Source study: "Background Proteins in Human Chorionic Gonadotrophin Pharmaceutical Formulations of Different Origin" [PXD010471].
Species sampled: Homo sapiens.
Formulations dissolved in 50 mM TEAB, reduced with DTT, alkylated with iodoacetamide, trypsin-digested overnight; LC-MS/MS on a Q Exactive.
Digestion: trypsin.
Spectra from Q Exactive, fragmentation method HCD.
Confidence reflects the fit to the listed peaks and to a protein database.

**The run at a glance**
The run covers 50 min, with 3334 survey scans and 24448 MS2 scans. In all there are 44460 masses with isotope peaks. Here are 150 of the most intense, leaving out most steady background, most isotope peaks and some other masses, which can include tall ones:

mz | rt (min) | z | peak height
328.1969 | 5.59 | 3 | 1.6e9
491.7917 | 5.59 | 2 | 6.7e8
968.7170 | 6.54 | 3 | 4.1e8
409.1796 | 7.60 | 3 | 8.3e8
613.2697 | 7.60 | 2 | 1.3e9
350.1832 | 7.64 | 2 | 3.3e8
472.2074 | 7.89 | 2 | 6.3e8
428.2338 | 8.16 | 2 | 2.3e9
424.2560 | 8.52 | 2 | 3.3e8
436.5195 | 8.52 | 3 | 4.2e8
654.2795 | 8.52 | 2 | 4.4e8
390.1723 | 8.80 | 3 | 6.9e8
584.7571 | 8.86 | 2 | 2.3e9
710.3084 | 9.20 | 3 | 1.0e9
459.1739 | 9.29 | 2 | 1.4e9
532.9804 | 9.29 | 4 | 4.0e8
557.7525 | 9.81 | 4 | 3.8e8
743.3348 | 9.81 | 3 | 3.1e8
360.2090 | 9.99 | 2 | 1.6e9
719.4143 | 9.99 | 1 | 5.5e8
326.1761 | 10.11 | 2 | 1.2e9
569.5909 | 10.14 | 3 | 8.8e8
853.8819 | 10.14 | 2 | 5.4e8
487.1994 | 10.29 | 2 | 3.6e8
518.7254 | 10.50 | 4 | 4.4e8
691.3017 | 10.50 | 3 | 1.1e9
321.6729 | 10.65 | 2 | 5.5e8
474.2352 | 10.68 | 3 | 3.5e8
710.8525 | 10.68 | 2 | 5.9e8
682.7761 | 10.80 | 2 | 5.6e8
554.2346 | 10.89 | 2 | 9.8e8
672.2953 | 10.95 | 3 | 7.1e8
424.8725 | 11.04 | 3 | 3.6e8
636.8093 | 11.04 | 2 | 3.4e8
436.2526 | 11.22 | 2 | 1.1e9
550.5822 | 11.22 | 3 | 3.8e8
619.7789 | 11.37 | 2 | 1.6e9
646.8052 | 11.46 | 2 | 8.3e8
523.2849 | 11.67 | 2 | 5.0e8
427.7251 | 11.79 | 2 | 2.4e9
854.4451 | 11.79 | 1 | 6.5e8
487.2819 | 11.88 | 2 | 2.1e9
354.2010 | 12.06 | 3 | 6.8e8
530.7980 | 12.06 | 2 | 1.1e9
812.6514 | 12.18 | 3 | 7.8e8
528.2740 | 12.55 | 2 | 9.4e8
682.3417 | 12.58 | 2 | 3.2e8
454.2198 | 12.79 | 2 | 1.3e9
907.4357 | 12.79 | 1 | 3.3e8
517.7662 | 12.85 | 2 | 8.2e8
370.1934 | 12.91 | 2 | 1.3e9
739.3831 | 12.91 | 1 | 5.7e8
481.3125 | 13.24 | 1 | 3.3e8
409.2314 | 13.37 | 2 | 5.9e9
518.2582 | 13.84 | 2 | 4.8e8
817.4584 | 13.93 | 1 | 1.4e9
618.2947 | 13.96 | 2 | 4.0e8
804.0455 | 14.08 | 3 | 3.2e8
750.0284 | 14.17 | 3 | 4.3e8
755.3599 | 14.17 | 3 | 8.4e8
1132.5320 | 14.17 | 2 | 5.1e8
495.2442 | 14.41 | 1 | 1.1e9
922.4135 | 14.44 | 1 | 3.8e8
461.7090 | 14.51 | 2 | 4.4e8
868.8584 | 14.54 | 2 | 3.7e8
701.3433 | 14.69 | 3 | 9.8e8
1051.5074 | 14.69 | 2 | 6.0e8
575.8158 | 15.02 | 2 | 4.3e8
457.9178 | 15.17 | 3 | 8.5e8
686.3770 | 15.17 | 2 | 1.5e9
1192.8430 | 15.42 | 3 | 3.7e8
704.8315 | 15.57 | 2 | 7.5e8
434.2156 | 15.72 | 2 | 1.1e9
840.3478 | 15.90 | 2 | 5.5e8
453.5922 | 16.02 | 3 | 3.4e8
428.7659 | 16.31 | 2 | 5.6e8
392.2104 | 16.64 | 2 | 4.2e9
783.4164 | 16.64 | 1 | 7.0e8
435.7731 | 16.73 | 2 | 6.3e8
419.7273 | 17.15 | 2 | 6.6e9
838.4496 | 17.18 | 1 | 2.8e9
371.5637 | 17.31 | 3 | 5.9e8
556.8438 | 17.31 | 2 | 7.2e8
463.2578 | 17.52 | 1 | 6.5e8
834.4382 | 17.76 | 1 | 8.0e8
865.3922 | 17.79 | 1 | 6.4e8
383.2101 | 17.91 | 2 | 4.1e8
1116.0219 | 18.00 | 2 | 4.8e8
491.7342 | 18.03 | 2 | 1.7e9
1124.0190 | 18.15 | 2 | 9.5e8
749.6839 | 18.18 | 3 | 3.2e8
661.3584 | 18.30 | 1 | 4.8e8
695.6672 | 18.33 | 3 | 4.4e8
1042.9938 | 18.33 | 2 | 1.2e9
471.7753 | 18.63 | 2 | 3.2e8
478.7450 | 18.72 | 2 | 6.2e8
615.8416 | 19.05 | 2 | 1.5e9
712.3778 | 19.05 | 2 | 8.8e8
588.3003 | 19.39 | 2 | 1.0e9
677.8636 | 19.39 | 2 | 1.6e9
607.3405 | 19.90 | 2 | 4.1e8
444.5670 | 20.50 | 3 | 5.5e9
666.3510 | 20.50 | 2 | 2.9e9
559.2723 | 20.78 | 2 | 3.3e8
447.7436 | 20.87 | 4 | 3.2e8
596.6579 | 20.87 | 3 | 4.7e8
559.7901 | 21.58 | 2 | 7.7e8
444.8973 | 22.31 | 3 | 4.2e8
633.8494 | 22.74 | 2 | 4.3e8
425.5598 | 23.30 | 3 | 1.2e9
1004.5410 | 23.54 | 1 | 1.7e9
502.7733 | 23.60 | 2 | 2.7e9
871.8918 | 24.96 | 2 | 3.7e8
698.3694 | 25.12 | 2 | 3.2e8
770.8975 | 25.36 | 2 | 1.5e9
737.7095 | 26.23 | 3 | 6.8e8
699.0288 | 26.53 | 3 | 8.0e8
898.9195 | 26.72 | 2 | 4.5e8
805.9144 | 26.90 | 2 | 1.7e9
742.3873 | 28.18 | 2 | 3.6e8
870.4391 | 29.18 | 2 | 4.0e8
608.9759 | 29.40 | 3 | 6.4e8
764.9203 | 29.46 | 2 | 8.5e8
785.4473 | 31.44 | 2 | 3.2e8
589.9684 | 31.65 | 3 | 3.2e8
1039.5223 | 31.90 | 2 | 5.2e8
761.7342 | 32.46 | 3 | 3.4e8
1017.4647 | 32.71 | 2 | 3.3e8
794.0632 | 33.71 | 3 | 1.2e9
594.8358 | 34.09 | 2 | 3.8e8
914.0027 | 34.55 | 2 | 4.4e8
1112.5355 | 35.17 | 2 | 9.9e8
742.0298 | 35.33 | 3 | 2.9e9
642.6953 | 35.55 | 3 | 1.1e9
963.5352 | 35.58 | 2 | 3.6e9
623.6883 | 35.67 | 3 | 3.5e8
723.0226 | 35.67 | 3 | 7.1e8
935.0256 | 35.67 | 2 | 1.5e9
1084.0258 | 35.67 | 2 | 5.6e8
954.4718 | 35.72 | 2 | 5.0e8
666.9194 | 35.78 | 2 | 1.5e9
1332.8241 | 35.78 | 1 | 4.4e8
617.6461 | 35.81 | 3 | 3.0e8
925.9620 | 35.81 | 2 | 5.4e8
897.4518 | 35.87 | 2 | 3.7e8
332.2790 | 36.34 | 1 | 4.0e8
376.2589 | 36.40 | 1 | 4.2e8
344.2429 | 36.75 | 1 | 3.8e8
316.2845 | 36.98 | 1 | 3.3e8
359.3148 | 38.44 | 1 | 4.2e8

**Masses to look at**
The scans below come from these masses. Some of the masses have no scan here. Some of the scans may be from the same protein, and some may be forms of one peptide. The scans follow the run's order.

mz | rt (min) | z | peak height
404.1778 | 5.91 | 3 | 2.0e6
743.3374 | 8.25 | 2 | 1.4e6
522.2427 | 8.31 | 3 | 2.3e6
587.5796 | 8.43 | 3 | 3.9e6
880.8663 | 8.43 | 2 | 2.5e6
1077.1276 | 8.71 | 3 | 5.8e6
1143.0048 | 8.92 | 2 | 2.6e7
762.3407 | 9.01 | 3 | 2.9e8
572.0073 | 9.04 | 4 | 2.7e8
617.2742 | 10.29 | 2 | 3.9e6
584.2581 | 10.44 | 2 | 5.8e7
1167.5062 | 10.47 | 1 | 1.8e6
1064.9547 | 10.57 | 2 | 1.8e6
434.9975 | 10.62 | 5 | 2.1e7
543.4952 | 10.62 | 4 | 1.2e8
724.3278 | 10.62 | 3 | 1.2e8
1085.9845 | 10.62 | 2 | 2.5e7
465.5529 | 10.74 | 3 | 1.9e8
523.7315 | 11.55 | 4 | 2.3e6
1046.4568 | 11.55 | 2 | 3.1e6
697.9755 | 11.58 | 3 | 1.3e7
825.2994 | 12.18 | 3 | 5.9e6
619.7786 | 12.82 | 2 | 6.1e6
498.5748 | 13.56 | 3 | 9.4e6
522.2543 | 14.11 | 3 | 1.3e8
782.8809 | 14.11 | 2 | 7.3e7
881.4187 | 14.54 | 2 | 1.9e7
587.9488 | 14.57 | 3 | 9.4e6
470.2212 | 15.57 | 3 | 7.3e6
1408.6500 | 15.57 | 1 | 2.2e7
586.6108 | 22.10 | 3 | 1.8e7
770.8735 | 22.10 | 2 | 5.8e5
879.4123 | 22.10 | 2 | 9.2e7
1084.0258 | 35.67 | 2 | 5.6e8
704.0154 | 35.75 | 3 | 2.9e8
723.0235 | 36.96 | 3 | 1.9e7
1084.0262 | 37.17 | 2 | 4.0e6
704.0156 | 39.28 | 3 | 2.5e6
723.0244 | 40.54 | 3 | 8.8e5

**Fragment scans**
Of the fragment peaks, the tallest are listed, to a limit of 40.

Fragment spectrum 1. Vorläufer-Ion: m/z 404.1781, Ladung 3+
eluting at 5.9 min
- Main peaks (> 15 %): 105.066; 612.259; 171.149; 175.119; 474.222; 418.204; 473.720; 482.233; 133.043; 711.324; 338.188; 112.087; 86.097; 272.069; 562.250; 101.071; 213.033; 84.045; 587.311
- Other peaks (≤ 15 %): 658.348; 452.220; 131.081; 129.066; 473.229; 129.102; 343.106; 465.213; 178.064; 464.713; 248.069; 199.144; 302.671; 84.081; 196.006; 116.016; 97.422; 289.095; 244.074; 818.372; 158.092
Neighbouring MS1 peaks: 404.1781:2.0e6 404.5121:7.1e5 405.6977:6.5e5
ID: SC(+57.02)QC(+57.02)ALC(+57.02)RR, probability 0.99
Protein: Choriogonadotropin subunit beta 3 (CGB3, P0DN86) (or a close relative)
Fragment ions:
immonium Q-NH3: 84.045
immonium L/I: 86.097
immonium Q: 101.071
immonium R-NH3: 112.087
immonium C(cam): 133.043
y1-NH3: 158.092
y1: 175.119
b2: 248.069
y4^2: 302.671
y5^2: 338.188
y6^2: 418.204
y7-NH3^2: 473.720
y3-NH3: 474.222
y7^2: 482.233
y8^2: 562.250
y4-NH3: 587.311
y5-NH3: 658.348
y6-NH3: 818.372

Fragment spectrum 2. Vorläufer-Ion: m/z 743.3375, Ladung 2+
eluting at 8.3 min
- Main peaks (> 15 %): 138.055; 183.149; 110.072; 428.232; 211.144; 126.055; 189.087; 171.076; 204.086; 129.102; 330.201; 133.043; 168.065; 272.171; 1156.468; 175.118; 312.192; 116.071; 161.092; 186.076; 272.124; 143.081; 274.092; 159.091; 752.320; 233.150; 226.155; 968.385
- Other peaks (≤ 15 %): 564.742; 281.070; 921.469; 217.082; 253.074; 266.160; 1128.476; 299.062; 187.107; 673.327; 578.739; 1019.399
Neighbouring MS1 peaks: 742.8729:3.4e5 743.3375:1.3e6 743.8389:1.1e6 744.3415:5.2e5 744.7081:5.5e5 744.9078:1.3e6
ID: STTDC(+57.02)GGPKDHPLT, probability 0.80
Protein: Choriogonadotropin subunit beta 3 (CGB3, P0DN86) (or a close relative), if the peptide is right
Fragment ions:
immonium H: 110.072
immonium C(cam): 133.043
a2: 161.092
b2-H2O: 171.076
b2: 189.087
y2: 233.150
b3-H2O: 272.124
y3-H2O: 312.192
y3: 330.201
b11^2: 578.739
y9: 921.469
b10: 1019.399
a11: 1128.476
b11: 1156.468

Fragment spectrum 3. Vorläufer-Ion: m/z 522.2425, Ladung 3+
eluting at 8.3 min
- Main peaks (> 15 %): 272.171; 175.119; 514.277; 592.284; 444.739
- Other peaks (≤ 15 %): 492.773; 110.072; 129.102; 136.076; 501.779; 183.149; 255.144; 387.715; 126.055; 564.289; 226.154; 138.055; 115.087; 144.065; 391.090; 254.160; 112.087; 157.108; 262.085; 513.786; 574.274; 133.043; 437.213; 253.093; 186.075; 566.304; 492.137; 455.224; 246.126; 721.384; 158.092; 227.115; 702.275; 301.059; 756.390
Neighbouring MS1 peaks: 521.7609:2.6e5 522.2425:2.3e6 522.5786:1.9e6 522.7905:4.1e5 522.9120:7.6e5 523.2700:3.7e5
ID: GGPKDHPLTC(+57.02)DDPR, probability 0.85
Protein: Choriogonadotropin subunit beta 3 (CGB3, P0DN86) (or a close relative)
Fragment ions:
immonium H: 110.072
immonium R-NH3: 112.087
immonium C(cam): 133.043
y1-H2O: 157.108
y1-NH3: 158.092
y1: 175.119
internal PK: 226.154
internal DH: 253.093
y2-H2O: 254.160
y2-NH3: 255.144
internal TC(+57.02): 262.085
y2: 272.171
internal C(+57.02)DD: 391.090
b5-H2O: 437.213
b5: 455.224
internal TC(+57.02)DD: 492.137
a6: 564.289
b6-H2O: 574.274
b6: 592.284
internal PLTC(+57.02)DD: 702.275

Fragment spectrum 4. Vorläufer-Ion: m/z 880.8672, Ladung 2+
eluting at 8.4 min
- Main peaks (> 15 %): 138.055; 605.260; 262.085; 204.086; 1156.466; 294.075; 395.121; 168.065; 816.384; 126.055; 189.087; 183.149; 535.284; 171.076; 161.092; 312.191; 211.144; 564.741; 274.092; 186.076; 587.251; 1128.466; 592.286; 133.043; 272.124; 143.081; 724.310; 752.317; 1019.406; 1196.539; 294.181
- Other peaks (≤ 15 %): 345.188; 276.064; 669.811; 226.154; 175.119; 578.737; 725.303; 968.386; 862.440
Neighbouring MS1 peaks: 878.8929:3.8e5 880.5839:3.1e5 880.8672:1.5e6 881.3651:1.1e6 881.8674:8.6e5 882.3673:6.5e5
ID: STTDC(+57.02)GGPKDHPLTC(+57.02)D, probability 0.90
Protein: Choriogonadotropin subunit beta 3 (CGB3, P0DN86) (or a close relative)
Fragment ions:
immonium C(cam): 133.043
a2: 161.092
b2-H2O: 171.076
b2: 189.087
b3-H2O: 272.124
y2-H2O: 276.064
y2: 294.075
internal PLT-H2O: 294.181
internal PLT: 312.191
y3: 395.121
b11^2: 578.737
y5-H2O: 587.251
y5: 605.260
y6-H2O: 724.310
b10: 1019.406
a11: 1128.466
b11: 1156.466
y11: 1196.539

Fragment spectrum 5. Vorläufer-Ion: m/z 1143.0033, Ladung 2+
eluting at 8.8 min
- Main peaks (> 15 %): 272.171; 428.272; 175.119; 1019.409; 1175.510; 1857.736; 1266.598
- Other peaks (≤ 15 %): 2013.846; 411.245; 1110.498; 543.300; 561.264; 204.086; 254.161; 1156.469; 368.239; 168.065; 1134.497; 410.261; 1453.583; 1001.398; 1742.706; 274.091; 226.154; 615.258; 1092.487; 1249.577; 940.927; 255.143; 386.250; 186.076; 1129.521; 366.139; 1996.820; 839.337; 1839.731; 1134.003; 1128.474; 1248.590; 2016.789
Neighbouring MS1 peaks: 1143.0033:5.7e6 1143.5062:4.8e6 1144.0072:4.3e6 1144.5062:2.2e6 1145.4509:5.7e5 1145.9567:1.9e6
Relative to scan 3, this peptide measures about 720.29 Da heavier. Recurring here: scan 3's y1 and y2. Moved by the same mass: that scan's b5 to 1175.510 (b11 here).
ID: RSTTDC(+57.02)GGPKDHPLTC(+57.02)DDPR, probability 0.60
Protein: Choriogonadotropin subunit beta 3 (CGB3, P0DN86) (or a close relative), if the peptide is right
Fragment ions:
y1: 175.119
internal PK: 226.154
y2-H2O: 254.161
y2-NH3: 255.143
y2: 272.171
b5: 561.264
y9-H2O: 1092.487
y9: 1110.498
p-H2O^2: 1134.003
p-NH3^2: 1134.497
b11: 1175.510
b18-NH3: 1996.820
b18: 2013.846

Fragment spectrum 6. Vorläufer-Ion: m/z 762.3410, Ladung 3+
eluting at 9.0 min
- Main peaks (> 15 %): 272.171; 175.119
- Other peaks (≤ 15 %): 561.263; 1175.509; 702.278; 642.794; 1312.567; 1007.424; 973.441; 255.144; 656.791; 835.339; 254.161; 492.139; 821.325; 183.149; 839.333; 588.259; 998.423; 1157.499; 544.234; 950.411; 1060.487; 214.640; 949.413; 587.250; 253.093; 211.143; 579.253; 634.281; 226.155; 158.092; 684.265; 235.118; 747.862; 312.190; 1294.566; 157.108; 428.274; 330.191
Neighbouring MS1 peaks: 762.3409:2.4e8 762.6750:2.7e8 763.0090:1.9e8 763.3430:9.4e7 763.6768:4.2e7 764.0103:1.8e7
Relative to scan 3, the neutral mass is about 720.30 Da heavier. Shared peaks include scan 3's y1 and y2. Moved by the same mass: that scan's b5 to 1175.509 (b11 here), b6 to 1312.567 (b12 here).
ID: RSTTDC(+57.02)GGPKDHPLTC(+57.02)DDPR, probability 0.90
Protein: Choriogonadotropin subunit beta 3 (CGB3, P0DN86) (or a close relative)
Fragment ions:
y1-H2O: 157.108
y1-NH3: 158.092
y1: 175.119
internal PL-CO: 183.149
internal PL: 211.143
internal PK: 226.155
internal HP: 235.118
internal DH: 253.093
y2-H2O: 254.161
y2-NH3: 255.144
y2: 272.171
internal PLT: 312.190
internal TC(+57.02)DD: 492.139
b5-NH3: 544.234
b5: 561.263
b11-H2O^2: 579.253
internal PLTC(+57.02)D: 587.250
b11^2: 588.259
b12^2: 656.791
internal PLTC(+57.02)DD: 702.278
b8: 835.339
y8: 973.441
b18-H2O^2: 998.423
b18^2: 1007.424
b10: 1060.487
b11-H2O: 1157.499
b11: 1175.509
b12-H2O: 1294.566
b12: 1312.567

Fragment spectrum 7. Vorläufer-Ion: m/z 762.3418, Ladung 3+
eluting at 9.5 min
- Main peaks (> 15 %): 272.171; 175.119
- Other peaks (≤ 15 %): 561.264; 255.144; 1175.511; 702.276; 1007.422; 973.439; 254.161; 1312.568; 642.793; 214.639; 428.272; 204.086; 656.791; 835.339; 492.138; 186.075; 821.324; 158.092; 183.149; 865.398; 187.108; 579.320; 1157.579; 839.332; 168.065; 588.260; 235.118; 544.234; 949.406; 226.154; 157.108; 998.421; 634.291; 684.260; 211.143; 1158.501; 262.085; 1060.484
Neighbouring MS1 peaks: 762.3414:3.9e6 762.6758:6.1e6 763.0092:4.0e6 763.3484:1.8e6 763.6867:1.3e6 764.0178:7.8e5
Same precursor as scan 6. Recurring here: that scan's b11, b11^2, b12, b12^2, b18^2, y1, y2 and y8.
ID: RSTTDC(+57.02)GGPKDHPLTC(+57.02)DDPR, probability 0.90
Protein: Choriogonadotropin subunit beta 3 (CGB3, P0DN86) (or a close relative)
Fragment ions:
y1-H2O: 157.108
y1-NH3: 158.092
y1: 175.119
internal PL-CO: 183.149
internal PL: 211.143
internal PK: 226.154
internal HP: 235.118
y2-H2O: 254.161
y2-NH3: 255.144
internal TC(+57.02): 262.085
y2: 272.171
internal TC(+57.02)DD: 492.138
b5-NH3: 544.234
b5: 561.264
b11^2: 588.260
b12^2: 656.791
internal PLTC(+57.02)DD: 702.276
b8: 835.339
y8: 973.439
b18-H2O^2: 998.421
b18^2: 1007.422
b10: 1060.484
b11: 1175.511
b12: 1312.568

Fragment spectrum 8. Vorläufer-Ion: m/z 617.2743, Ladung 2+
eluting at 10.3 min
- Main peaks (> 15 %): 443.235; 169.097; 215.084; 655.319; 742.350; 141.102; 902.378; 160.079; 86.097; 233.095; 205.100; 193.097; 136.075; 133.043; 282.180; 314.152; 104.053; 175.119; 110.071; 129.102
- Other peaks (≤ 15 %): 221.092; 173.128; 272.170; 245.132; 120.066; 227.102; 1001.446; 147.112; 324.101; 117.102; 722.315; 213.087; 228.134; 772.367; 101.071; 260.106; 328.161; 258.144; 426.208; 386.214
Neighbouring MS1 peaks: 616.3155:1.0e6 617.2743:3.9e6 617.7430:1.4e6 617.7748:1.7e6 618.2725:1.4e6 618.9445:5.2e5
ID: MTVC(+57.02)SPDGPGGR, probability 0.99
Protein: Tumor-associated calcium signal transducer 2 (TACSTD2, P09758)
Fragment ions:
immonium M: 104.053
immonium C(cam): 133.043
y1: 175.119
a2: 205.100
internal PD: 213.087
b2-H2O: 215.084
b2: 233.095
internal VC(+57.02): 260.106
b3-H2O: 314.152
y7^2: 328.161
y4: 386.214
y5-NH3: 426.208
y5: 443.235
y7: 655.319
y8: 742.350
y9: 902.378
y10: 1001.446

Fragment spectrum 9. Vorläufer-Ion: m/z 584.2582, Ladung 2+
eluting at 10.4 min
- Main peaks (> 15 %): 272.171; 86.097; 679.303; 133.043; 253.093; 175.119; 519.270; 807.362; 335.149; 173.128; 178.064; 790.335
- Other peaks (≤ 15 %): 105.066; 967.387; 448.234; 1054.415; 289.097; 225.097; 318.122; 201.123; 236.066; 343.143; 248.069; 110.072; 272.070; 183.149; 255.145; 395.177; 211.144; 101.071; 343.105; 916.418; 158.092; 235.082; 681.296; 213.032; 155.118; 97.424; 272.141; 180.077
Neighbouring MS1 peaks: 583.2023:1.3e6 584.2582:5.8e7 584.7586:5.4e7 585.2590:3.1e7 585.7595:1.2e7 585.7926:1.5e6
ID: LSC(+57.02)QC(+57.02)ALC(+57.02)R, probability 0.99
Protein: Choriogonadotropin subunit beta 3 (CGB3, P0DN86) (or a close relative)
Fragment ions:
immonium L/I: 86.097
immonium Q: 101.071
immonium C(cam): 133.043
y1-NH3: 158.092
a2: 173.128
y1: 175.119
b2: 201.123
internal SC(+57.02): 248.069
internal C(+57.02)Q: 289.097
y2-NH3: 318.122
y2: 335.149
b3-H2O: 343.143
y3: 448.234
y4: 519.270
y5: 679.303
y6-NH3: 790.335
y6: 807.362
y7: 967.387
y8: 1054.415

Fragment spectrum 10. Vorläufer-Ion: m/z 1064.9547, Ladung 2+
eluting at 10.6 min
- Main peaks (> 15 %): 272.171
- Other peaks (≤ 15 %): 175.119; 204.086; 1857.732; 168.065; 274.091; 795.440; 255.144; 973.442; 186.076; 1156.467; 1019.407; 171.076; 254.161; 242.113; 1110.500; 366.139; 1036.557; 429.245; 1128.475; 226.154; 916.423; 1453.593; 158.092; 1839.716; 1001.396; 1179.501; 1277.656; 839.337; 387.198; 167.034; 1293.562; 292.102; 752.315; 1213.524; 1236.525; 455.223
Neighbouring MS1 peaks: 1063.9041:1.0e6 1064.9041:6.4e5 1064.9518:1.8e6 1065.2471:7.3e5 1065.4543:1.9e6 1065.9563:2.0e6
Against scan 6, the neutral mass is about 156.11 Da lighter. Recurring here: scan 6's y1, y2 and y8. Shifted by that mass: scan 6's b11 to 1019.407 (b10 here), b12 to 1156.467 (b11 here).
ID: STTDC(+57.02)GGPKDHPLTC(+57.02)DDPR, probability 0.90
Protein: Choriogonadotropin subunit beta 3 (CGB3, P0DN86) (or a close relative)
Fragment ions:
y1-NH3: 158.092
b2-H2O: 171.076
y1: 175.119
internal PK: 226.154
y2-H2O: 254.161
y2-NH3: 255.144
y2: 272.171
y3: 387.198
y8: 973.442
b10-H2O: 1001.396
b10: 1019.407
y9: 1110.500
a11: 1128.475
b11: 1156.467
b17-H2O: 1839.716
b17: 1857.732

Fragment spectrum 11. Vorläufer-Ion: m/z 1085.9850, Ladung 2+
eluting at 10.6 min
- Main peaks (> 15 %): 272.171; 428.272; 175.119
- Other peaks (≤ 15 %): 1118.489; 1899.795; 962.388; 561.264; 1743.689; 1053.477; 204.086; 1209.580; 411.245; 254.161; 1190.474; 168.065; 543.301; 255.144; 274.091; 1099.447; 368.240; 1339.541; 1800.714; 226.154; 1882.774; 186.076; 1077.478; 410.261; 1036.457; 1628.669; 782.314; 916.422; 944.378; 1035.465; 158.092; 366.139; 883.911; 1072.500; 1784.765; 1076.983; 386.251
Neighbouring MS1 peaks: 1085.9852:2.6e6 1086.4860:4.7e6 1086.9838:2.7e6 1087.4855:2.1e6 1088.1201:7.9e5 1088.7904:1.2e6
Compared with scan 6, this peptide measures about 114.05 Da lighter. Shared peaks include that scan's b5, y1 and y2.
ID: RSTTDCGGPKDHPLTCDDPR, probability 0.90
Protein: Choriogonadotropin subunit beta 3 (CGB3, P0DN86) (or a close relative)
Fragment ions:
y1-NH3: 158.092
y1: 175.119
internal PK: 226.154
y2-H2O: 254.161
y2-NH3: 255.144
y2: 272.171
b5: 561.264
y8: 916.422
y9-H2O: 1035.465
y9-NH3: 1036.457
y9: 1053.477
p-H2O^2: 1076.983
p-NH3^2: 1077.478
b11: 1118.489
b17: 1784.765
b18-NH3: 1882.774
b18: 1899.795

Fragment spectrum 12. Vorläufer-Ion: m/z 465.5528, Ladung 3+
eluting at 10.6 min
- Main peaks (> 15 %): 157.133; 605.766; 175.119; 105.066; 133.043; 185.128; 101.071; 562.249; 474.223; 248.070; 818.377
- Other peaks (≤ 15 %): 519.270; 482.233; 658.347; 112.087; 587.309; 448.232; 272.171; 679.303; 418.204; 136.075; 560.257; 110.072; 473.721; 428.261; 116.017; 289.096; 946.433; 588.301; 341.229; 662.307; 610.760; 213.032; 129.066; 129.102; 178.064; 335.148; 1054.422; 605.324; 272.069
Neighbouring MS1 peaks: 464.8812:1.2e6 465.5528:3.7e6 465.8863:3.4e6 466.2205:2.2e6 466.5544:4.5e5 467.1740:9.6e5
Relative to scan 1, this peptide measures about 184.12 Da heavier. The peaks in common include scan 1's y1, y6^2, y7^2 and y8^2.
ID: ALSC(+57.02)QC(+57.02)ALC(+57.02)RR, probability 0.99
Protein: Choriogonadotropin subunit beta 3 (CGB3, P0DN86) (or a close relative)
Fragment ions:
immonium Q: 101.071
immonium R-NH3: 112.087
immonium C(cam): 133.043
a2: 157.133
y1: 175.119
b2: 185.128
internal SC(+57.02): 248.070
internal C(+57.02)Q: 289.096
y6^2: 418.204
y7-NH3^2: 473.721
y3-NH3: 474.223
y7^2: 482.233
y8^2: 562.249
y4-NH3: 587.309
y9^2: 605.766
y5-NH3: 658.347
y10^2: 662.307
y6-NH3: 818.377
y7-NH3: 946.433

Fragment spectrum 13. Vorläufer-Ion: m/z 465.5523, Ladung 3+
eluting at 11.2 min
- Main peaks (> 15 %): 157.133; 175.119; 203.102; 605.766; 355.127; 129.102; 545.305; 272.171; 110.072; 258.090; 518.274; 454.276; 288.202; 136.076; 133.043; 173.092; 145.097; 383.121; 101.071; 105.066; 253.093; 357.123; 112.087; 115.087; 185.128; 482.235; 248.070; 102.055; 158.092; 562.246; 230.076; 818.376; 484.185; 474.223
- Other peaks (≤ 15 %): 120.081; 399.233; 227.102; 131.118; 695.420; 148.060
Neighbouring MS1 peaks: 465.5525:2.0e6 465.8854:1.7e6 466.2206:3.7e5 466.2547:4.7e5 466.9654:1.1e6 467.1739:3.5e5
Same precursor as scan 12. The peaks in common include scan 12's b2, y1, y7^2, y8^2 and y9^2.
ID: ALSC(+57.02)QC(+57.02)ALC(+57.02)RR, probability 0.85
Protein: Choriogonadotropin subunit beta 3 (CGB3, P0DN86) (or a close relative)
Fragment ions:
immonium Q: 101.071
immonium R-NH3: 112.087
immonium C(cam): 133.043
a2: 157.133
y1-NH3: 158.092
y1: 175.119
b2: 185.128
y3-NH3: 474.223
y7^2: 482.235
y8^2: 562.246
y9^2: 605.766
y6-NH3: 818.376

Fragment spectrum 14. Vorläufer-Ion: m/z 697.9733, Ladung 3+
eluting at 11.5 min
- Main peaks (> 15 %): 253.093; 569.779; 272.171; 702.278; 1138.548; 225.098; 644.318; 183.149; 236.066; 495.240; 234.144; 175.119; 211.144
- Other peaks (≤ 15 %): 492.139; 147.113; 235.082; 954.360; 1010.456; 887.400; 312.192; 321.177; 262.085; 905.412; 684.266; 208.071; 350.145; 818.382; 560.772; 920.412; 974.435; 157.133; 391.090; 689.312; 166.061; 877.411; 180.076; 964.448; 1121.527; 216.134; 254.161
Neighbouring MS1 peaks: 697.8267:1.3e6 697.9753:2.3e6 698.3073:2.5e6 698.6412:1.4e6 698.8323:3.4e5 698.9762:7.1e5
ID: DHPLTC(+57.02)DDPRFQDSSSSK, probability 0.90
Protein: Choriogonadotropin subunit beta 3 (CGB3, P0DN86) (or a close relative)
Fragment ions:
y1: 147.113
internal PL-CO: 183.149
internal PL: 211.144
y2-H2O: 216.134
a2: 225.098
y2: 234.144
b2-H2O: 235.082
b2: 253.093
internal PR: 254.161
internal TC(+57.02): 262.085
internal PLT: 312.192
y3: 321.177
b3: 350.145
internal C(+57.02)DD: 391.090
internal TC(+57.02)DD: 492.139
y5: 495.240
y10-H2O^2: 560.772
y10^2: 569.779
internal PRFQD: 644.318
internal PLTC(+57.02)DD: 702.278
y16^2: 920.412
b8: 954.360
y10-NH3: 1121.527
y10: 1138.548

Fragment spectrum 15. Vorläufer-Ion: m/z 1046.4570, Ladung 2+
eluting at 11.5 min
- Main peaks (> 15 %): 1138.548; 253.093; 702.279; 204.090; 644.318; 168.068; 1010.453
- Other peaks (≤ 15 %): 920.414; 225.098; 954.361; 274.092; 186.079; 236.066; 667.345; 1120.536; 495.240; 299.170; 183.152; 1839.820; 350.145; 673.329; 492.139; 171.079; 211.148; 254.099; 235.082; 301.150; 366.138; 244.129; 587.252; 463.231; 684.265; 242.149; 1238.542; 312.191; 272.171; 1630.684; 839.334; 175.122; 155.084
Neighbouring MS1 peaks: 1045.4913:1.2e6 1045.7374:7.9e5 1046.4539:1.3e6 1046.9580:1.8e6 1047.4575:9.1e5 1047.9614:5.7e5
The same neutral mass as scan 14, at another charge and at about the same time. The peaks in common include scan 14's b2, b3, b8, y5, y10 and y16^2.
ID: DHPLTC(+57.02)DDPRFQDSSSSK, probability 0.90
Protein: Choriogonadotropin subunit beta 3 (CGB3, P0DN86) (or a close relative)
Fragment ions:
a2: 225.098
b2-H2O: 235.082
b2: 253.093
internal PLT: 312.191
b3: 350.145
b4: 463.231
internal TC(+57.02)DD: 492.139
y5: 495.240
internal PLTC(+57.02)D: 587.252
internal PRFQD: 644.318
internal PLTC(+57.02)DD: 702.279
b7: 839.334
y16^2: 920.414
b8: 954.361
y10-H2O: 1120.536
y10: 1138.548
y16: 1839.820

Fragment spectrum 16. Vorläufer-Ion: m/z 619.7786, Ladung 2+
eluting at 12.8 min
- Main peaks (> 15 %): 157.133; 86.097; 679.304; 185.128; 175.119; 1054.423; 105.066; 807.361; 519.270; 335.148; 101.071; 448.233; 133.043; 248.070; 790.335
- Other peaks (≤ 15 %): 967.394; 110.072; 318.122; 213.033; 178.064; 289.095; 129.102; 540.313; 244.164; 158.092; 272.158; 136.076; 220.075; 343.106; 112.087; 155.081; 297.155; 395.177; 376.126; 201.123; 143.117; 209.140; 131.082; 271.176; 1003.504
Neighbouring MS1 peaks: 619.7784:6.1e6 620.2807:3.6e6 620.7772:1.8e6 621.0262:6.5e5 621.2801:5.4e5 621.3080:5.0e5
Compared with scan 9, this peptide measures about 71.04 Da heavier. Recurring here: that scan's y1, y2, y3, y4, y5, y6, y7 and y8. Shifted by that mass: that scan's b2 to 272.158 (b3 here).
ID: ALSC(+57.02)QC(+57.02)ALC(+57.02)R, probability 0.99
Protein: Choriogonadotropin subunit beta 3 (CGB3, P0DN86) (or a close relative)
Fragment ions:
immonium L/I: 86.097
immonium Q: 101.071
immonium R-NH3: 112.087
immonium C(cam): 133.043
a2: 157.133
y1-NH3: 158.092
y1: 175.119
b2: 185.128
internal LS: 201.123
internal SC(+57.02)-CO: 220.075
a3: 244.164
internal SC(+57.02): 248.070
b3: 272.158
internal C(+57.02)Q: 289.095
y2-NH3: 318.122
y2: 335.148
internal SC(+57.02)Q: 376.126
y3: 448.233
y4: 519.270
y5: 679.304
y6-NH3: 790.335
y6: 807.361
y7: 967.394
y8: 1054.423

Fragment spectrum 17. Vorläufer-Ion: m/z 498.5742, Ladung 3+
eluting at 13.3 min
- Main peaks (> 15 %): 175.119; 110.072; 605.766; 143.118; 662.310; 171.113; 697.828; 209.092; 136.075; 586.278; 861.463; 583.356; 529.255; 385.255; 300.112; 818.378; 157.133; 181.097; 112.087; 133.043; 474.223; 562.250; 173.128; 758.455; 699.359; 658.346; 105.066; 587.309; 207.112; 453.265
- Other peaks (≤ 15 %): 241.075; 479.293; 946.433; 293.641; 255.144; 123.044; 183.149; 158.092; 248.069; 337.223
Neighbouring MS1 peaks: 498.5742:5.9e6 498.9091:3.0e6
Compared with scan 12, this peptide measures about 99.06 Da heavier. Shared peaks include that scan's y1, y8^2, y9^2 and y10^2.
ID: VALSC(+57.02)QC(+57.02)ALC(+57.02)RR, probability 0.90
Protein: Choriogonadotropin subunit beta 3 (CGB3, P0DN86) (or a close relative)
Fragment ions:
immonium R-NH3: 112.087
immonium C(cam): 133.043
a2: 143.118
y1-NH3: 158.092
b2: 171.113
y1: 175.119
internal SC(+57.02): 248.069
y3-NH3: 474.223
y8^2: 562.250
y4-NH3: 587.309
y9^2: 605.766
y5-NH3: 658.346
y10^2: 662.310
y11^2: 697.828
y6-NH3: 818.378
y7-NH3: 946.433

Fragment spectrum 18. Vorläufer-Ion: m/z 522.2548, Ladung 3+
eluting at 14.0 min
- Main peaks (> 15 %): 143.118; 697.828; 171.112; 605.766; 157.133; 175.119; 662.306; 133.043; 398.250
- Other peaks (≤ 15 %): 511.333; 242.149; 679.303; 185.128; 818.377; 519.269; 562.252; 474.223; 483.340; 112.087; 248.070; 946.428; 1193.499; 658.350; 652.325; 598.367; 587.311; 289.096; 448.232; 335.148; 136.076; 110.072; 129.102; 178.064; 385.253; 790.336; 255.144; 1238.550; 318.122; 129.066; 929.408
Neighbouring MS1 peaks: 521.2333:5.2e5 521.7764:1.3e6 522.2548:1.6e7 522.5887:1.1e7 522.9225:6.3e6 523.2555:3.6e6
Relative to scan 17, the neutral mass is about 71.04 Da heavier. Shared peaks include scan 17's y1, y8^2, y9^2, y10^2 and y11^2. Shifted by that mass: that scan's b2 to 242.149 (b3 here).
ID: AVALSC(+57.02)QC(+57.02)ALC(+57.02)RR, probability 0.90
Protein: Choriogonadotropin subunit beta 3 (CGB3, P0DN86) (or a close relative)
Fragment ions:
immonium R-NH3: 112.087
immonium C(cam): 133.043
a2: 143.118
internal AL-CO: 157.133
b2: 171.112
y1: 175.119
internal AL: 185.128
b3: 242.149
internal SC(+57.02): 248.070
internal C(+57.02)Q: 289.096
y3-NH3: 474.223
y8^2: 562.252
y4-NH3: 587.311
y9^2: 605.766
y5-NH3: 658.350
y10^2: 662.306
y11^2: 697.828
y6-NH3: 818.377
y7-NH3: 946.428
y9-NH3: 1193.499

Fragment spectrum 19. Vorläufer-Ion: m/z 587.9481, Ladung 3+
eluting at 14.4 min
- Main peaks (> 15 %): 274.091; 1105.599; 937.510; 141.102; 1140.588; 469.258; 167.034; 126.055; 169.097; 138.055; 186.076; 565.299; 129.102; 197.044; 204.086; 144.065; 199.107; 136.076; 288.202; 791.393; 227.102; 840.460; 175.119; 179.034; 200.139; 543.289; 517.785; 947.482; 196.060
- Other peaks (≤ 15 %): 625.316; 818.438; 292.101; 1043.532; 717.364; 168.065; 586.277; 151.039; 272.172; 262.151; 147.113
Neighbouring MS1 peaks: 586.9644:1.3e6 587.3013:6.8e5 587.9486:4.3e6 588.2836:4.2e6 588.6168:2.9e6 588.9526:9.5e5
ID: APPPSLPSPSR, carrying O-linked sugar of composition HexNAc1Hex1NeuAc1 (+656.228 Da) at an undetermined site, probability 0.90
Protein: Choriogonadotropin subunit beta 3 (CGB3, P0DN86) (or a close relative)
Fragment ions:
HexNAc fragment oxonium: 138.055
a2: 141.102
HexNAc fragment oxonium: 144.065
HexNAc-2H2O oxonium: 168.065
b2: 169.097
y1: 175.119
HexNAc-H2O oxonium: 186.076
HexNAc oxonium: 204.086
y2: 262.151
NeuAc-H2O oxonium: 274.091
NeuAc oxonium: 292.101
y9^2: 469.258
y10^2: 517.785
y5: 543.289
y8: 840.460
y9: 937.510
Y0: 1105.599

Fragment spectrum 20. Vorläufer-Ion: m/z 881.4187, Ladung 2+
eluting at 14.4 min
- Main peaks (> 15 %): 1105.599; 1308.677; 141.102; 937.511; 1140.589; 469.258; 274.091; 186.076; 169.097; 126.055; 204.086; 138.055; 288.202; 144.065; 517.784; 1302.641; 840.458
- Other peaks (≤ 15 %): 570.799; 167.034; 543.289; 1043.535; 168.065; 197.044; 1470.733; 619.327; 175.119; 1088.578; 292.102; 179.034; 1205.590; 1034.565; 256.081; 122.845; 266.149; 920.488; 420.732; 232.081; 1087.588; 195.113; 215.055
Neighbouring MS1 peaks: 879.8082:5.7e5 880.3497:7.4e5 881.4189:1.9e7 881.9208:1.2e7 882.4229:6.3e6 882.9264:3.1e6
ID: APPPSLPSPSR plus O-linked sugar of composition HexNAc1Hex1NeuAc1 (+656.228 Da), site not determined, probability 0.90
Protein: Choriogonadotropin subunit beta 3 (CGB3, P0DN86) (or a close relative)
Fragment ions:
HexNAc fragment oxonium: 138.055
a2: 141.102
HexNAc fragment oxonium: 144.065
HexNAc-2H2O oxonium: 168.065
b2: 169.097
y1: 175.119
HexNAc-H2O oxonium: 186.076
internal PP: 195.113
HexNAc oxonium: 204.086
b3: 266.149
NeuAc-H2O oxonium: 274.091
NeuAc oxonium: 292.102
y8^2: 420.732
y9^2: 469.258
y10^2: 517.784
y5: 543.289
y8: 840.458
y9-NH3: 920.488
y9: 937.511
y10: 1034.565
Y0: 1105.599
Y1: 1308.677

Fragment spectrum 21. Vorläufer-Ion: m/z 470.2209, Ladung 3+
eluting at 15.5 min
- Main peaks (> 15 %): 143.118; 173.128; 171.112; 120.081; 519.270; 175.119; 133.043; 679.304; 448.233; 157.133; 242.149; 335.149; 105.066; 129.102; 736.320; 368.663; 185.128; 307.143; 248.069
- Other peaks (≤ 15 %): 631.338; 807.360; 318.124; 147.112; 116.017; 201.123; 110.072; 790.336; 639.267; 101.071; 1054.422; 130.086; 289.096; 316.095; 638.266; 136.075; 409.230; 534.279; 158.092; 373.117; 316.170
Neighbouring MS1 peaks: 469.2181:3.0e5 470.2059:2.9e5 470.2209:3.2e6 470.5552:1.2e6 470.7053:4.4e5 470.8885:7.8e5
Compared with scan 18, the neutral mass is about 156.10 Da lighter. Shared peaks include that scan's b2, b3 and y1.
ID: AVALSC(+57.02)QC(+57.02)ALC(+57.02)R, probability 0.99
Protein: Choriogonadotropin subunit beta 3 (CGB3, P0DN86) (or a close relative)
Fragment ions:
immonium Q: 101.071
immonium C(cam): 133.043
a2: 143.118
internal AL-CO: 157.133
y1-NH3: 158.092
b2: 171.112
internal LS-CO: 173.128
y1: 175.119
internal AL: 185.128
internal LS: 201.123
b3: 242.149
internal SC(+57.02): 248.069
internal C(+57.02)Q: 289.096
y2-NH3: 318.124
y2: 335.149
y3: 448.233
y4: 519.270
y5: 679.304
y6-NH3: 790.336
y6: 807.360
y8: 1054.422

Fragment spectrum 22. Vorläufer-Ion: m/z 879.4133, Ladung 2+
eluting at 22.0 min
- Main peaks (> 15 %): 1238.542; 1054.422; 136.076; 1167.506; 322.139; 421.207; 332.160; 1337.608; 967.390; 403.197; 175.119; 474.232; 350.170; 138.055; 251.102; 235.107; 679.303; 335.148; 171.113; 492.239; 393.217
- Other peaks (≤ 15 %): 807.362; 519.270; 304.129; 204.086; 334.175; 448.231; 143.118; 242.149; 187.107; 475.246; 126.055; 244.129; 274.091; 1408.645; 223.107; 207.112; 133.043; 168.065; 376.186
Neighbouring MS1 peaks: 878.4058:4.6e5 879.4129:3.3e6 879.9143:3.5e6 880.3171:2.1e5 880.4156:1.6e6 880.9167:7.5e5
Compared with scan 21, this peptide measures about 349.17 Da heavier. Recurring here: that scan's y1, y2, y3, y4, y5, y6 and y8.
ID: VSYAVALSC(+57.02)QC(+57.02)ALC(+57.02)R, probability 0.99
Protein: Choriogonadotropin subunit beta 3 (CGB3, P0DN86) (or a close relative)
Fragment ions:
immonium C(cam): 133.043
immonium Y: 136.076
internal AV-CO: 143.118
internal AV: 171.113
y1: 175.119
b2: 187.107
internal YA-CO: 207.112
internal SY-CO: 223.107
internal YA: 235.107
internal AVA: 242.149
internal SY: 251.102
internal SYA-H2O: 304.129
internal SYA: 322.139
b3-H2O: 332.160
internal YAV: 334.175
y2: 335.148
b3: 350.170
b4-H2O: 403.197
b4: 421.207
y3: 448.231
y4: 519.270
y5: 679.303
y6: 807.362
y7: 967.390
y8: 1054.422
y9: 1167.506
y10: 1238.542
y11: 1337.608
y12: 1408.645

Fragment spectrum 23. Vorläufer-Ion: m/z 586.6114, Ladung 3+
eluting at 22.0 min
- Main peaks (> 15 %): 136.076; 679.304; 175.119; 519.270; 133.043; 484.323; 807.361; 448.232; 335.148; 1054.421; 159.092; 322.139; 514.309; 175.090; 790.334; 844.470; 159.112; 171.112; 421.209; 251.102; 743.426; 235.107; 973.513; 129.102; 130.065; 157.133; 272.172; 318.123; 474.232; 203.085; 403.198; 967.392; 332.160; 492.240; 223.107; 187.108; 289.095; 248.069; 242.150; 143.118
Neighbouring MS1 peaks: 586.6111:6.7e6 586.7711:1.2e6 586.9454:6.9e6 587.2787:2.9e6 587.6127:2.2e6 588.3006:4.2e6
The same neutral mass as scan 22, in a different charge state and at about the same time. The peaks in common include that scan's y1, y2, y3, y4, y5, y6, y7 and y8.
ID: VSYAVALSC(+57.02)QC(+57.02)ALC(+57.02)R, probability 0.99
Protein: Choriogonadotropin subunit beta 3 (CGB3, P0DN86) (or a close relative)
Fragment ions:
immonium C(cam): 133.043
immonium Y: 136.076
internal AV-CO: 143.118
a2: 159.112
internal AV: 171.112
y1: 175.119
b2: 187.108
internal SY-CO: 223.107
internal YA: 235.107
internal AVA: 242.150
internal SC(+57.02): 248.069
internal SY: 251.102
internal C(+57.02)Q: 289.095
y2-NH3: 318.123
internal SYA: 322.139
b3-H2O: 332.160
y2: 335.148
b4-H2O: 403.198
b4: 421.209
y3: 448.232
y4: 519.270
y5: 679.304
y6-NH3: 790.334
y6: 807.361
y7: 967.392
y8: 1054.421

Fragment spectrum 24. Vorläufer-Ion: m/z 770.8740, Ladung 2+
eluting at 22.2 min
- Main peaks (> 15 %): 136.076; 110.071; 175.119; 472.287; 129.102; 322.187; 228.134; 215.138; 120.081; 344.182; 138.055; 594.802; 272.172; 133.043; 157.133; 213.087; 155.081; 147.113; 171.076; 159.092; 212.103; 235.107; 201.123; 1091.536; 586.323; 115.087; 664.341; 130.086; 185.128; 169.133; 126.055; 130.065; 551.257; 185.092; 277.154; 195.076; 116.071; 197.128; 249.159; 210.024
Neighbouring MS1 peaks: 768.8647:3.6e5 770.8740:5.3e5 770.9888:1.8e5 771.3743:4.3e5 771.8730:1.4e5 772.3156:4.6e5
ID: ALGSGMAVDCSTLTSK, probability 0.40
Protein: Tumor-associated calcium signal transducer 2 (TACSTD2, P09758), if the peptide is right
Fragment ions:
y1-H2O: 129.102
y1-NH3: 130.086
y1: 147.113
a2: 157.133
b2: 185.128

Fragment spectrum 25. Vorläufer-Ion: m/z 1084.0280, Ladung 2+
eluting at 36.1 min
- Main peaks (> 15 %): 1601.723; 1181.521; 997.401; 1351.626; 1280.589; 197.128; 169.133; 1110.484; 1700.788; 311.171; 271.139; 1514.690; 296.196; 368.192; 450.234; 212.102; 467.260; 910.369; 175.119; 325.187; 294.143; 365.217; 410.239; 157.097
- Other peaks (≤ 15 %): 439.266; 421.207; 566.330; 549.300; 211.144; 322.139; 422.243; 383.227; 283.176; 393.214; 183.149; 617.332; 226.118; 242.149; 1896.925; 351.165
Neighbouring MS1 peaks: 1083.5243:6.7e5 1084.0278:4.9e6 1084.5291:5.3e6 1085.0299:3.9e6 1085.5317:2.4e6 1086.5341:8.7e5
ID: none found

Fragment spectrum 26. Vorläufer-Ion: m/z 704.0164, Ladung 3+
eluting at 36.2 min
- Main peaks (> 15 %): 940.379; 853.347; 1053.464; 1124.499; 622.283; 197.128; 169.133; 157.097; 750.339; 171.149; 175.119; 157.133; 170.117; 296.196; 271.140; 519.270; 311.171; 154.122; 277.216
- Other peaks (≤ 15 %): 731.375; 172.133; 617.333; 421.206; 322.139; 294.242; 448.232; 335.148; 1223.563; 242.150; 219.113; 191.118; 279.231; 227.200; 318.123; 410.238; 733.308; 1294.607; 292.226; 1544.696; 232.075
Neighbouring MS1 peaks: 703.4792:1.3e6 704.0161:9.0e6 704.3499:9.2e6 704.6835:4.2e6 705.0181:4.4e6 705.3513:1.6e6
ID: PVVSYAVALSC(+57.02)QC(+57.02)ALC(+57.02)RR, probability 0.60
Protein: Choriogonadotropin subunit beta 3 (CGB3, P0DN86) (or a close relative), if the peptide is right
Fragment ions:
a2: 169.133
y1: 175.119
b2: 197.128
b3: 296.196
b6: 617.333

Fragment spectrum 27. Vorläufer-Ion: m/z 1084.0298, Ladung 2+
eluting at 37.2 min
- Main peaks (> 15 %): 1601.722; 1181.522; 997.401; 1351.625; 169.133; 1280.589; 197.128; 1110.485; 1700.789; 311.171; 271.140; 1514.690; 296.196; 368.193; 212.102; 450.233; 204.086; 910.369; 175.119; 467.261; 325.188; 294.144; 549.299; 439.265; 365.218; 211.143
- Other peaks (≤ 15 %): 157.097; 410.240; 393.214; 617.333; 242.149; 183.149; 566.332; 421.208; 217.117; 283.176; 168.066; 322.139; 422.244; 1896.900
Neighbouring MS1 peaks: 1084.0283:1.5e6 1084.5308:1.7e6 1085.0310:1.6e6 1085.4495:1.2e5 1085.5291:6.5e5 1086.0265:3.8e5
ID: no confident match

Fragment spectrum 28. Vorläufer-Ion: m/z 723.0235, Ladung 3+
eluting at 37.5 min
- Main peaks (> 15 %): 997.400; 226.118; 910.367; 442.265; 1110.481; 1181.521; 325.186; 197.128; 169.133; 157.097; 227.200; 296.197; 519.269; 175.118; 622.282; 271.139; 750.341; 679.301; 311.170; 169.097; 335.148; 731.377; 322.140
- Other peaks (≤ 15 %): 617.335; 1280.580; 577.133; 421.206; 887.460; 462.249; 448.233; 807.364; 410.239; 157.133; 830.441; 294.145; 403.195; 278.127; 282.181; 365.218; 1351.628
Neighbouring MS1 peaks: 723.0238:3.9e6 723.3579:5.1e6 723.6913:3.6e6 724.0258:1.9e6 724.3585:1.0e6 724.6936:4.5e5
Relative to scan 23, the neutral mass is about 409.24 Da heavier. Shared peaks include scan 23's y1, y2, y3, y4, y5 and y6. Shifted by that mass: that scan's b4 to 830.441 (b8 here).
ID: VNPVVSYAVALSC(+57.02)QC(+57.02)ALC(+57.02)R, probability 0.98
Protein: Choriogonadotropin subunit beta 3 (CGB3, P0DN86) (or a close relative)
Fragment ions:
y1: 175.118
b3-NH3: 294.145
b3: 311.170
y2: 335.148
b4: 410.239
y3: 448.233
y4: 519.269
y5: 679.301
y6: 807.364
b8: 830.441

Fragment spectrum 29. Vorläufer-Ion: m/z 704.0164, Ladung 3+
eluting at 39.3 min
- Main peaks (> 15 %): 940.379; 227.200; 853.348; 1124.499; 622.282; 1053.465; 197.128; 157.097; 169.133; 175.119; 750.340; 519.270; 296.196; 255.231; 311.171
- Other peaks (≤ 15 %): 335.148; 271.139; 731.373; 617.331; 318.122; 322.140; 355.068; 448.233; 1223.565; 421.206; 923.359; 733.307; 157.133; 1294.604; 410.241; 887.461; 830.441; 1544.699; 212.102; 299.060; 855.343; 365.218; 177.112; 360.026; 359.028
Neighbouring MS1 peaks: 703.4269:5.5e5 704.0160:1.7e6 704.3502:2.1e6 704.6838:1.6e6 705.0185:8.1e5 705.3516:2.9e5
ID: PVVSYAVALSC(+57.02)QC(+57.02)ALC(+57.02)RR, probability 0.60
Protein: Choriogonadotropin subunit beta 3 (CGB3, P0DN86) (or a close relative), if the peptide is right
Fragment ions:
a2: 169.133
y1: 175.119
b2: 197.128
b3: 296.196
b4-H2O: 365.218
b6: 617.331

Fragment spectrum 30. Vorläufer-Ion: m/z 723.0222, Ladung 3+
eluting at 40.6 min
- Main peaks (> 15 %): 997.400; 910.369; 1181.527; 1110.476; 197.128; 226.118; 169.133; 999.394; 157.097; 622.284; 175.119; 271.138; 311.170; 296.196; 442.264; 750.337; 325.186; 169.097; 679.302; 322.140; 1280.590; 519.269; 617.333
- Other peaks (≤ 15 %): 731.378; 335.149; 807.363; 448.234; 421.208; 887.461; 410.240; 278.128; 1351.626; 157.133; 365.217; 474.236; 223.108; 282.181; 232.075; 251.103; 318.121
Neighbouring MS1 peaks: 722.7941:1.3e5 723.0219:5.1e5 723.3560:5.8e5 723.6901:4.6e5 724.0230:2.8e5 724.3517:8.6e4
Same precursor as scan 28, but 3 min later. The peaks in common include that scan's b3, b4, y1, y2, y3, y4, y5 and y6.
ID: VNPVVSYAVALSC(+57.02)QC(+57.02)ALC(+57.02)R, probability 0.90
Protein: Choriogonadotropin subunit beta 3 (CGB3, P0DN86) (or a close relative)
Fragment ions:
y1: 175.119
b3: 311.170
y2-NH3: 318.121
y2: 335.149
b4: 410.240
y3: 448.234
y4: 519.269
y5: 679.302
y6: 807.363

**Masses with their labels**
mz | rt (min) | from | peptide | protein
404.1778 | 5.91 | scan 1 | SC(+57.02)QC(+57.02)ALC(+57.02)RR | CGB3 (or a close relative)
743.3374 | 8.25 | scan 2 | STTDC(+57.02)GGPKDHPLT (uncertain) | CGB3 (or a close relative), if the peptide is right
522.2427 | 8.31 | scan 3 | GGPKDHPLTC(+57.02)DDPR | CGB3 (or a close relative)
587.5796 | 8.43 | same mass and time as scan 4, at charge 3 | STTDC(+57.02)GGPKDHPLTC(+57.02)D | CGB3 (or a close relative)
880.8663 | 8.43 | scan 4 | STTDC(+57.02)GGPKDHPLTC(+57.02)D | CGB3 (or a close relative)
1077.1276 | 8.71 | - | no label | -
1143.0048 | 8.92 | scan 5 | RSTTDC(+57.02)GGPKDHPLTC(+57.02)DDPR (uncertain) | CGB3 (or a close relative), if the peptide is right
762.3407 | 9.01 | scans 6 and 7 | RSTTDC(+57.02)GGPKDHPLTC(+57.02)DDPR | CGB3 (or a close relative)
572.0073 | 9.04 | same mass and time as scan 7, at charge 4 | RSTTDC(+57.02)GGPKDHPLTC(+57.02)DDPR | CGB3 (or a close relative)
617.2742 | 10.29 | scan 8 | MTVC(+57.02)SPDGPGGR | TACSTD2
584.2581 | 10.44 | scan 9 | LSC(+57.02)QC(+57.02)ALC(+57.02)R | CGB3 (or a close relative)
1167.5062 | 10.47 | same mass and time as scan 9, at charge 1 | LSC(+57.02)QC(+57.02)ALC(+57.02)R | CGB3 (or a close relative)
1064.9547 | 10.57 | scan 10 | STTDC(+57.02)GGPKDHPLTC(+57.02)DDPR | CGB3 (or a close relative)
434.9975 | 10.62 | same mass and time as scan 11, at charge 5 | RSTTDCGGPKDHPLTCDDPR | CGB3 (or a close relative)
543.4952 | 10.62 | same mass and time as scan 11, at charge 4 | RSTTDCGGPKDHPLTCDDPR | CGB3 (or a close relative)
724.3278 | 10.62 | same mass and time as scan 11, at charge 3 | RSTTDCGGPKDHPLTCDDPR | CGB3 (or a close relative)
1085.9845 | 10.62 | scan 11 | RSTTDCGGPKDHPLTCDDPR | CGB3 (or a close relative)
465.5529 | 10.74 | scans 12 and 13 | ALSC(+57.02)QC(+57.02)ALC(+57.02)RR | CGB3 (or a close relative)
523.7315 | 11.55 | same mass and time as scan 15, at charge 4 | DHPLTC(+57.02)DDPRFQDSSSSK | CGB3 (or a close relative)
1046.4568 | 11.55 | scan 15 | DHPLTC(+57.02)DDPRFQDSSSSK | CGB3 (or a close relative)
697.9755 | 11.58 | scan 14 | DHPLTC(+57.02)DDPRFQDSSSSK | CGB3 (or a close relative)
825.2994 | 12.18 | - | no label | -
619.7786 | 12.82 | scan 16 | ALSC(+57.02)QC(+57.02)ALC(+57.02)R | CGB3 (or a close relative)
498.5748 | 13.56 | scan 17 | VALSC(+57.02)QC(+57.02)ALC(+57.02)RR | CGB3 (or a close relative)
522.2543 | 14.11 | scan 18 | AVALSC(+57.02)QC(+57.02)ALC(+57.02)RR | CGB3 (or a close relative)
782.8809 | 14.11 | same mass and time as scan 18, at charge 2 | AVALSC(+57.02)QC(+57.02)ALC(+57.02)RR | CGB3 (or a close relative)
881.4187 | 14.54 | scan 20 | APPPSLPSPSR, carrying O-linked sugar of composition HexNAc1Hex1NeuAc1 (+656.228 Da) at an undetermined site | CGB3 (or a close relative)
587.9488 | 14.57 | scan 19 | APPPSLPSPSR with O-linked sugar of composition HexNAc1Hex1NeuAc1 (+656.228 Da) (unlocalised) | CGB3 (or a close relative)
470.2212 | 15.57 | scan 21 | AVALSC(+57.02)QC(+57.02)ALC(+57.02)R | CGB3 (or a close relative)
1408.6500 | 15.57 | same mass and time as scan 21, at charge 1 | AVALSC(+57.02)QC(+57.02)ALC(+57.02)R | CGB3 (or a close relative)
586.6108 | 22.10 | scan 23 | VSYAVALSC(+57.02)QC(+57.02)ALC(+57.02)R | CGB3 (or a close relative)
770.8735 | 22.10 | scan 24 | ALGSGMAVDCSTLTSK (only a guess) | TACSTD2, if the peptide is right
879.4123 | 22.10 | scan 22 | VSYAVALSC(+57.02)QC(+57.02)ALC(+57.02)R | CGB3 (or a close relative)
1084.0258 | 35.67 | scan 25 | no label | -
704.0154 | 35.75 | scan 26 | PVVSYAVALSC(+57.02)QC(+57.02)ALC(+57.02)RR (uncertain) | CGB3 (or a close relative), if the peptide is right
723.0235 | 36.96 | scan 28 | VNPVVSYAVALSC(+57.02)QC(+57.02)ALC(+57.02)R | CGB3 (or a close relative)
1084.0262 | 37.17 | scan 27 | no label | -
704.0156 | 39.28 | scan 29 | PVVSYAVALSC(+57.02)QC(+57.02)ALC(+57.02)RR (uncertain) | CGB3 (or a close relative), if the peptide is right
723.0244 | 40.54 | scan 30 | VNPVVSYAVALSC(+57.02)QC(+57.02)ALC(+57.02)R | CGB3 (or a close relative)

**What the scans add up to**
- Scans 1, 3, 4, 6, 7, 9, 10, 11, 12, 13, 14, 15, 16, 17, 18, 19, 20, 21, 22, 23, 28 and 30: 15 peptides of Choriogonadotropin subunit beta 3 (CGB3, P0DN86). These scans cover residues 96-153 of its 165 residues. Each could also come from a close relative. Scans 2, 5, 26 and 29 may belong here too.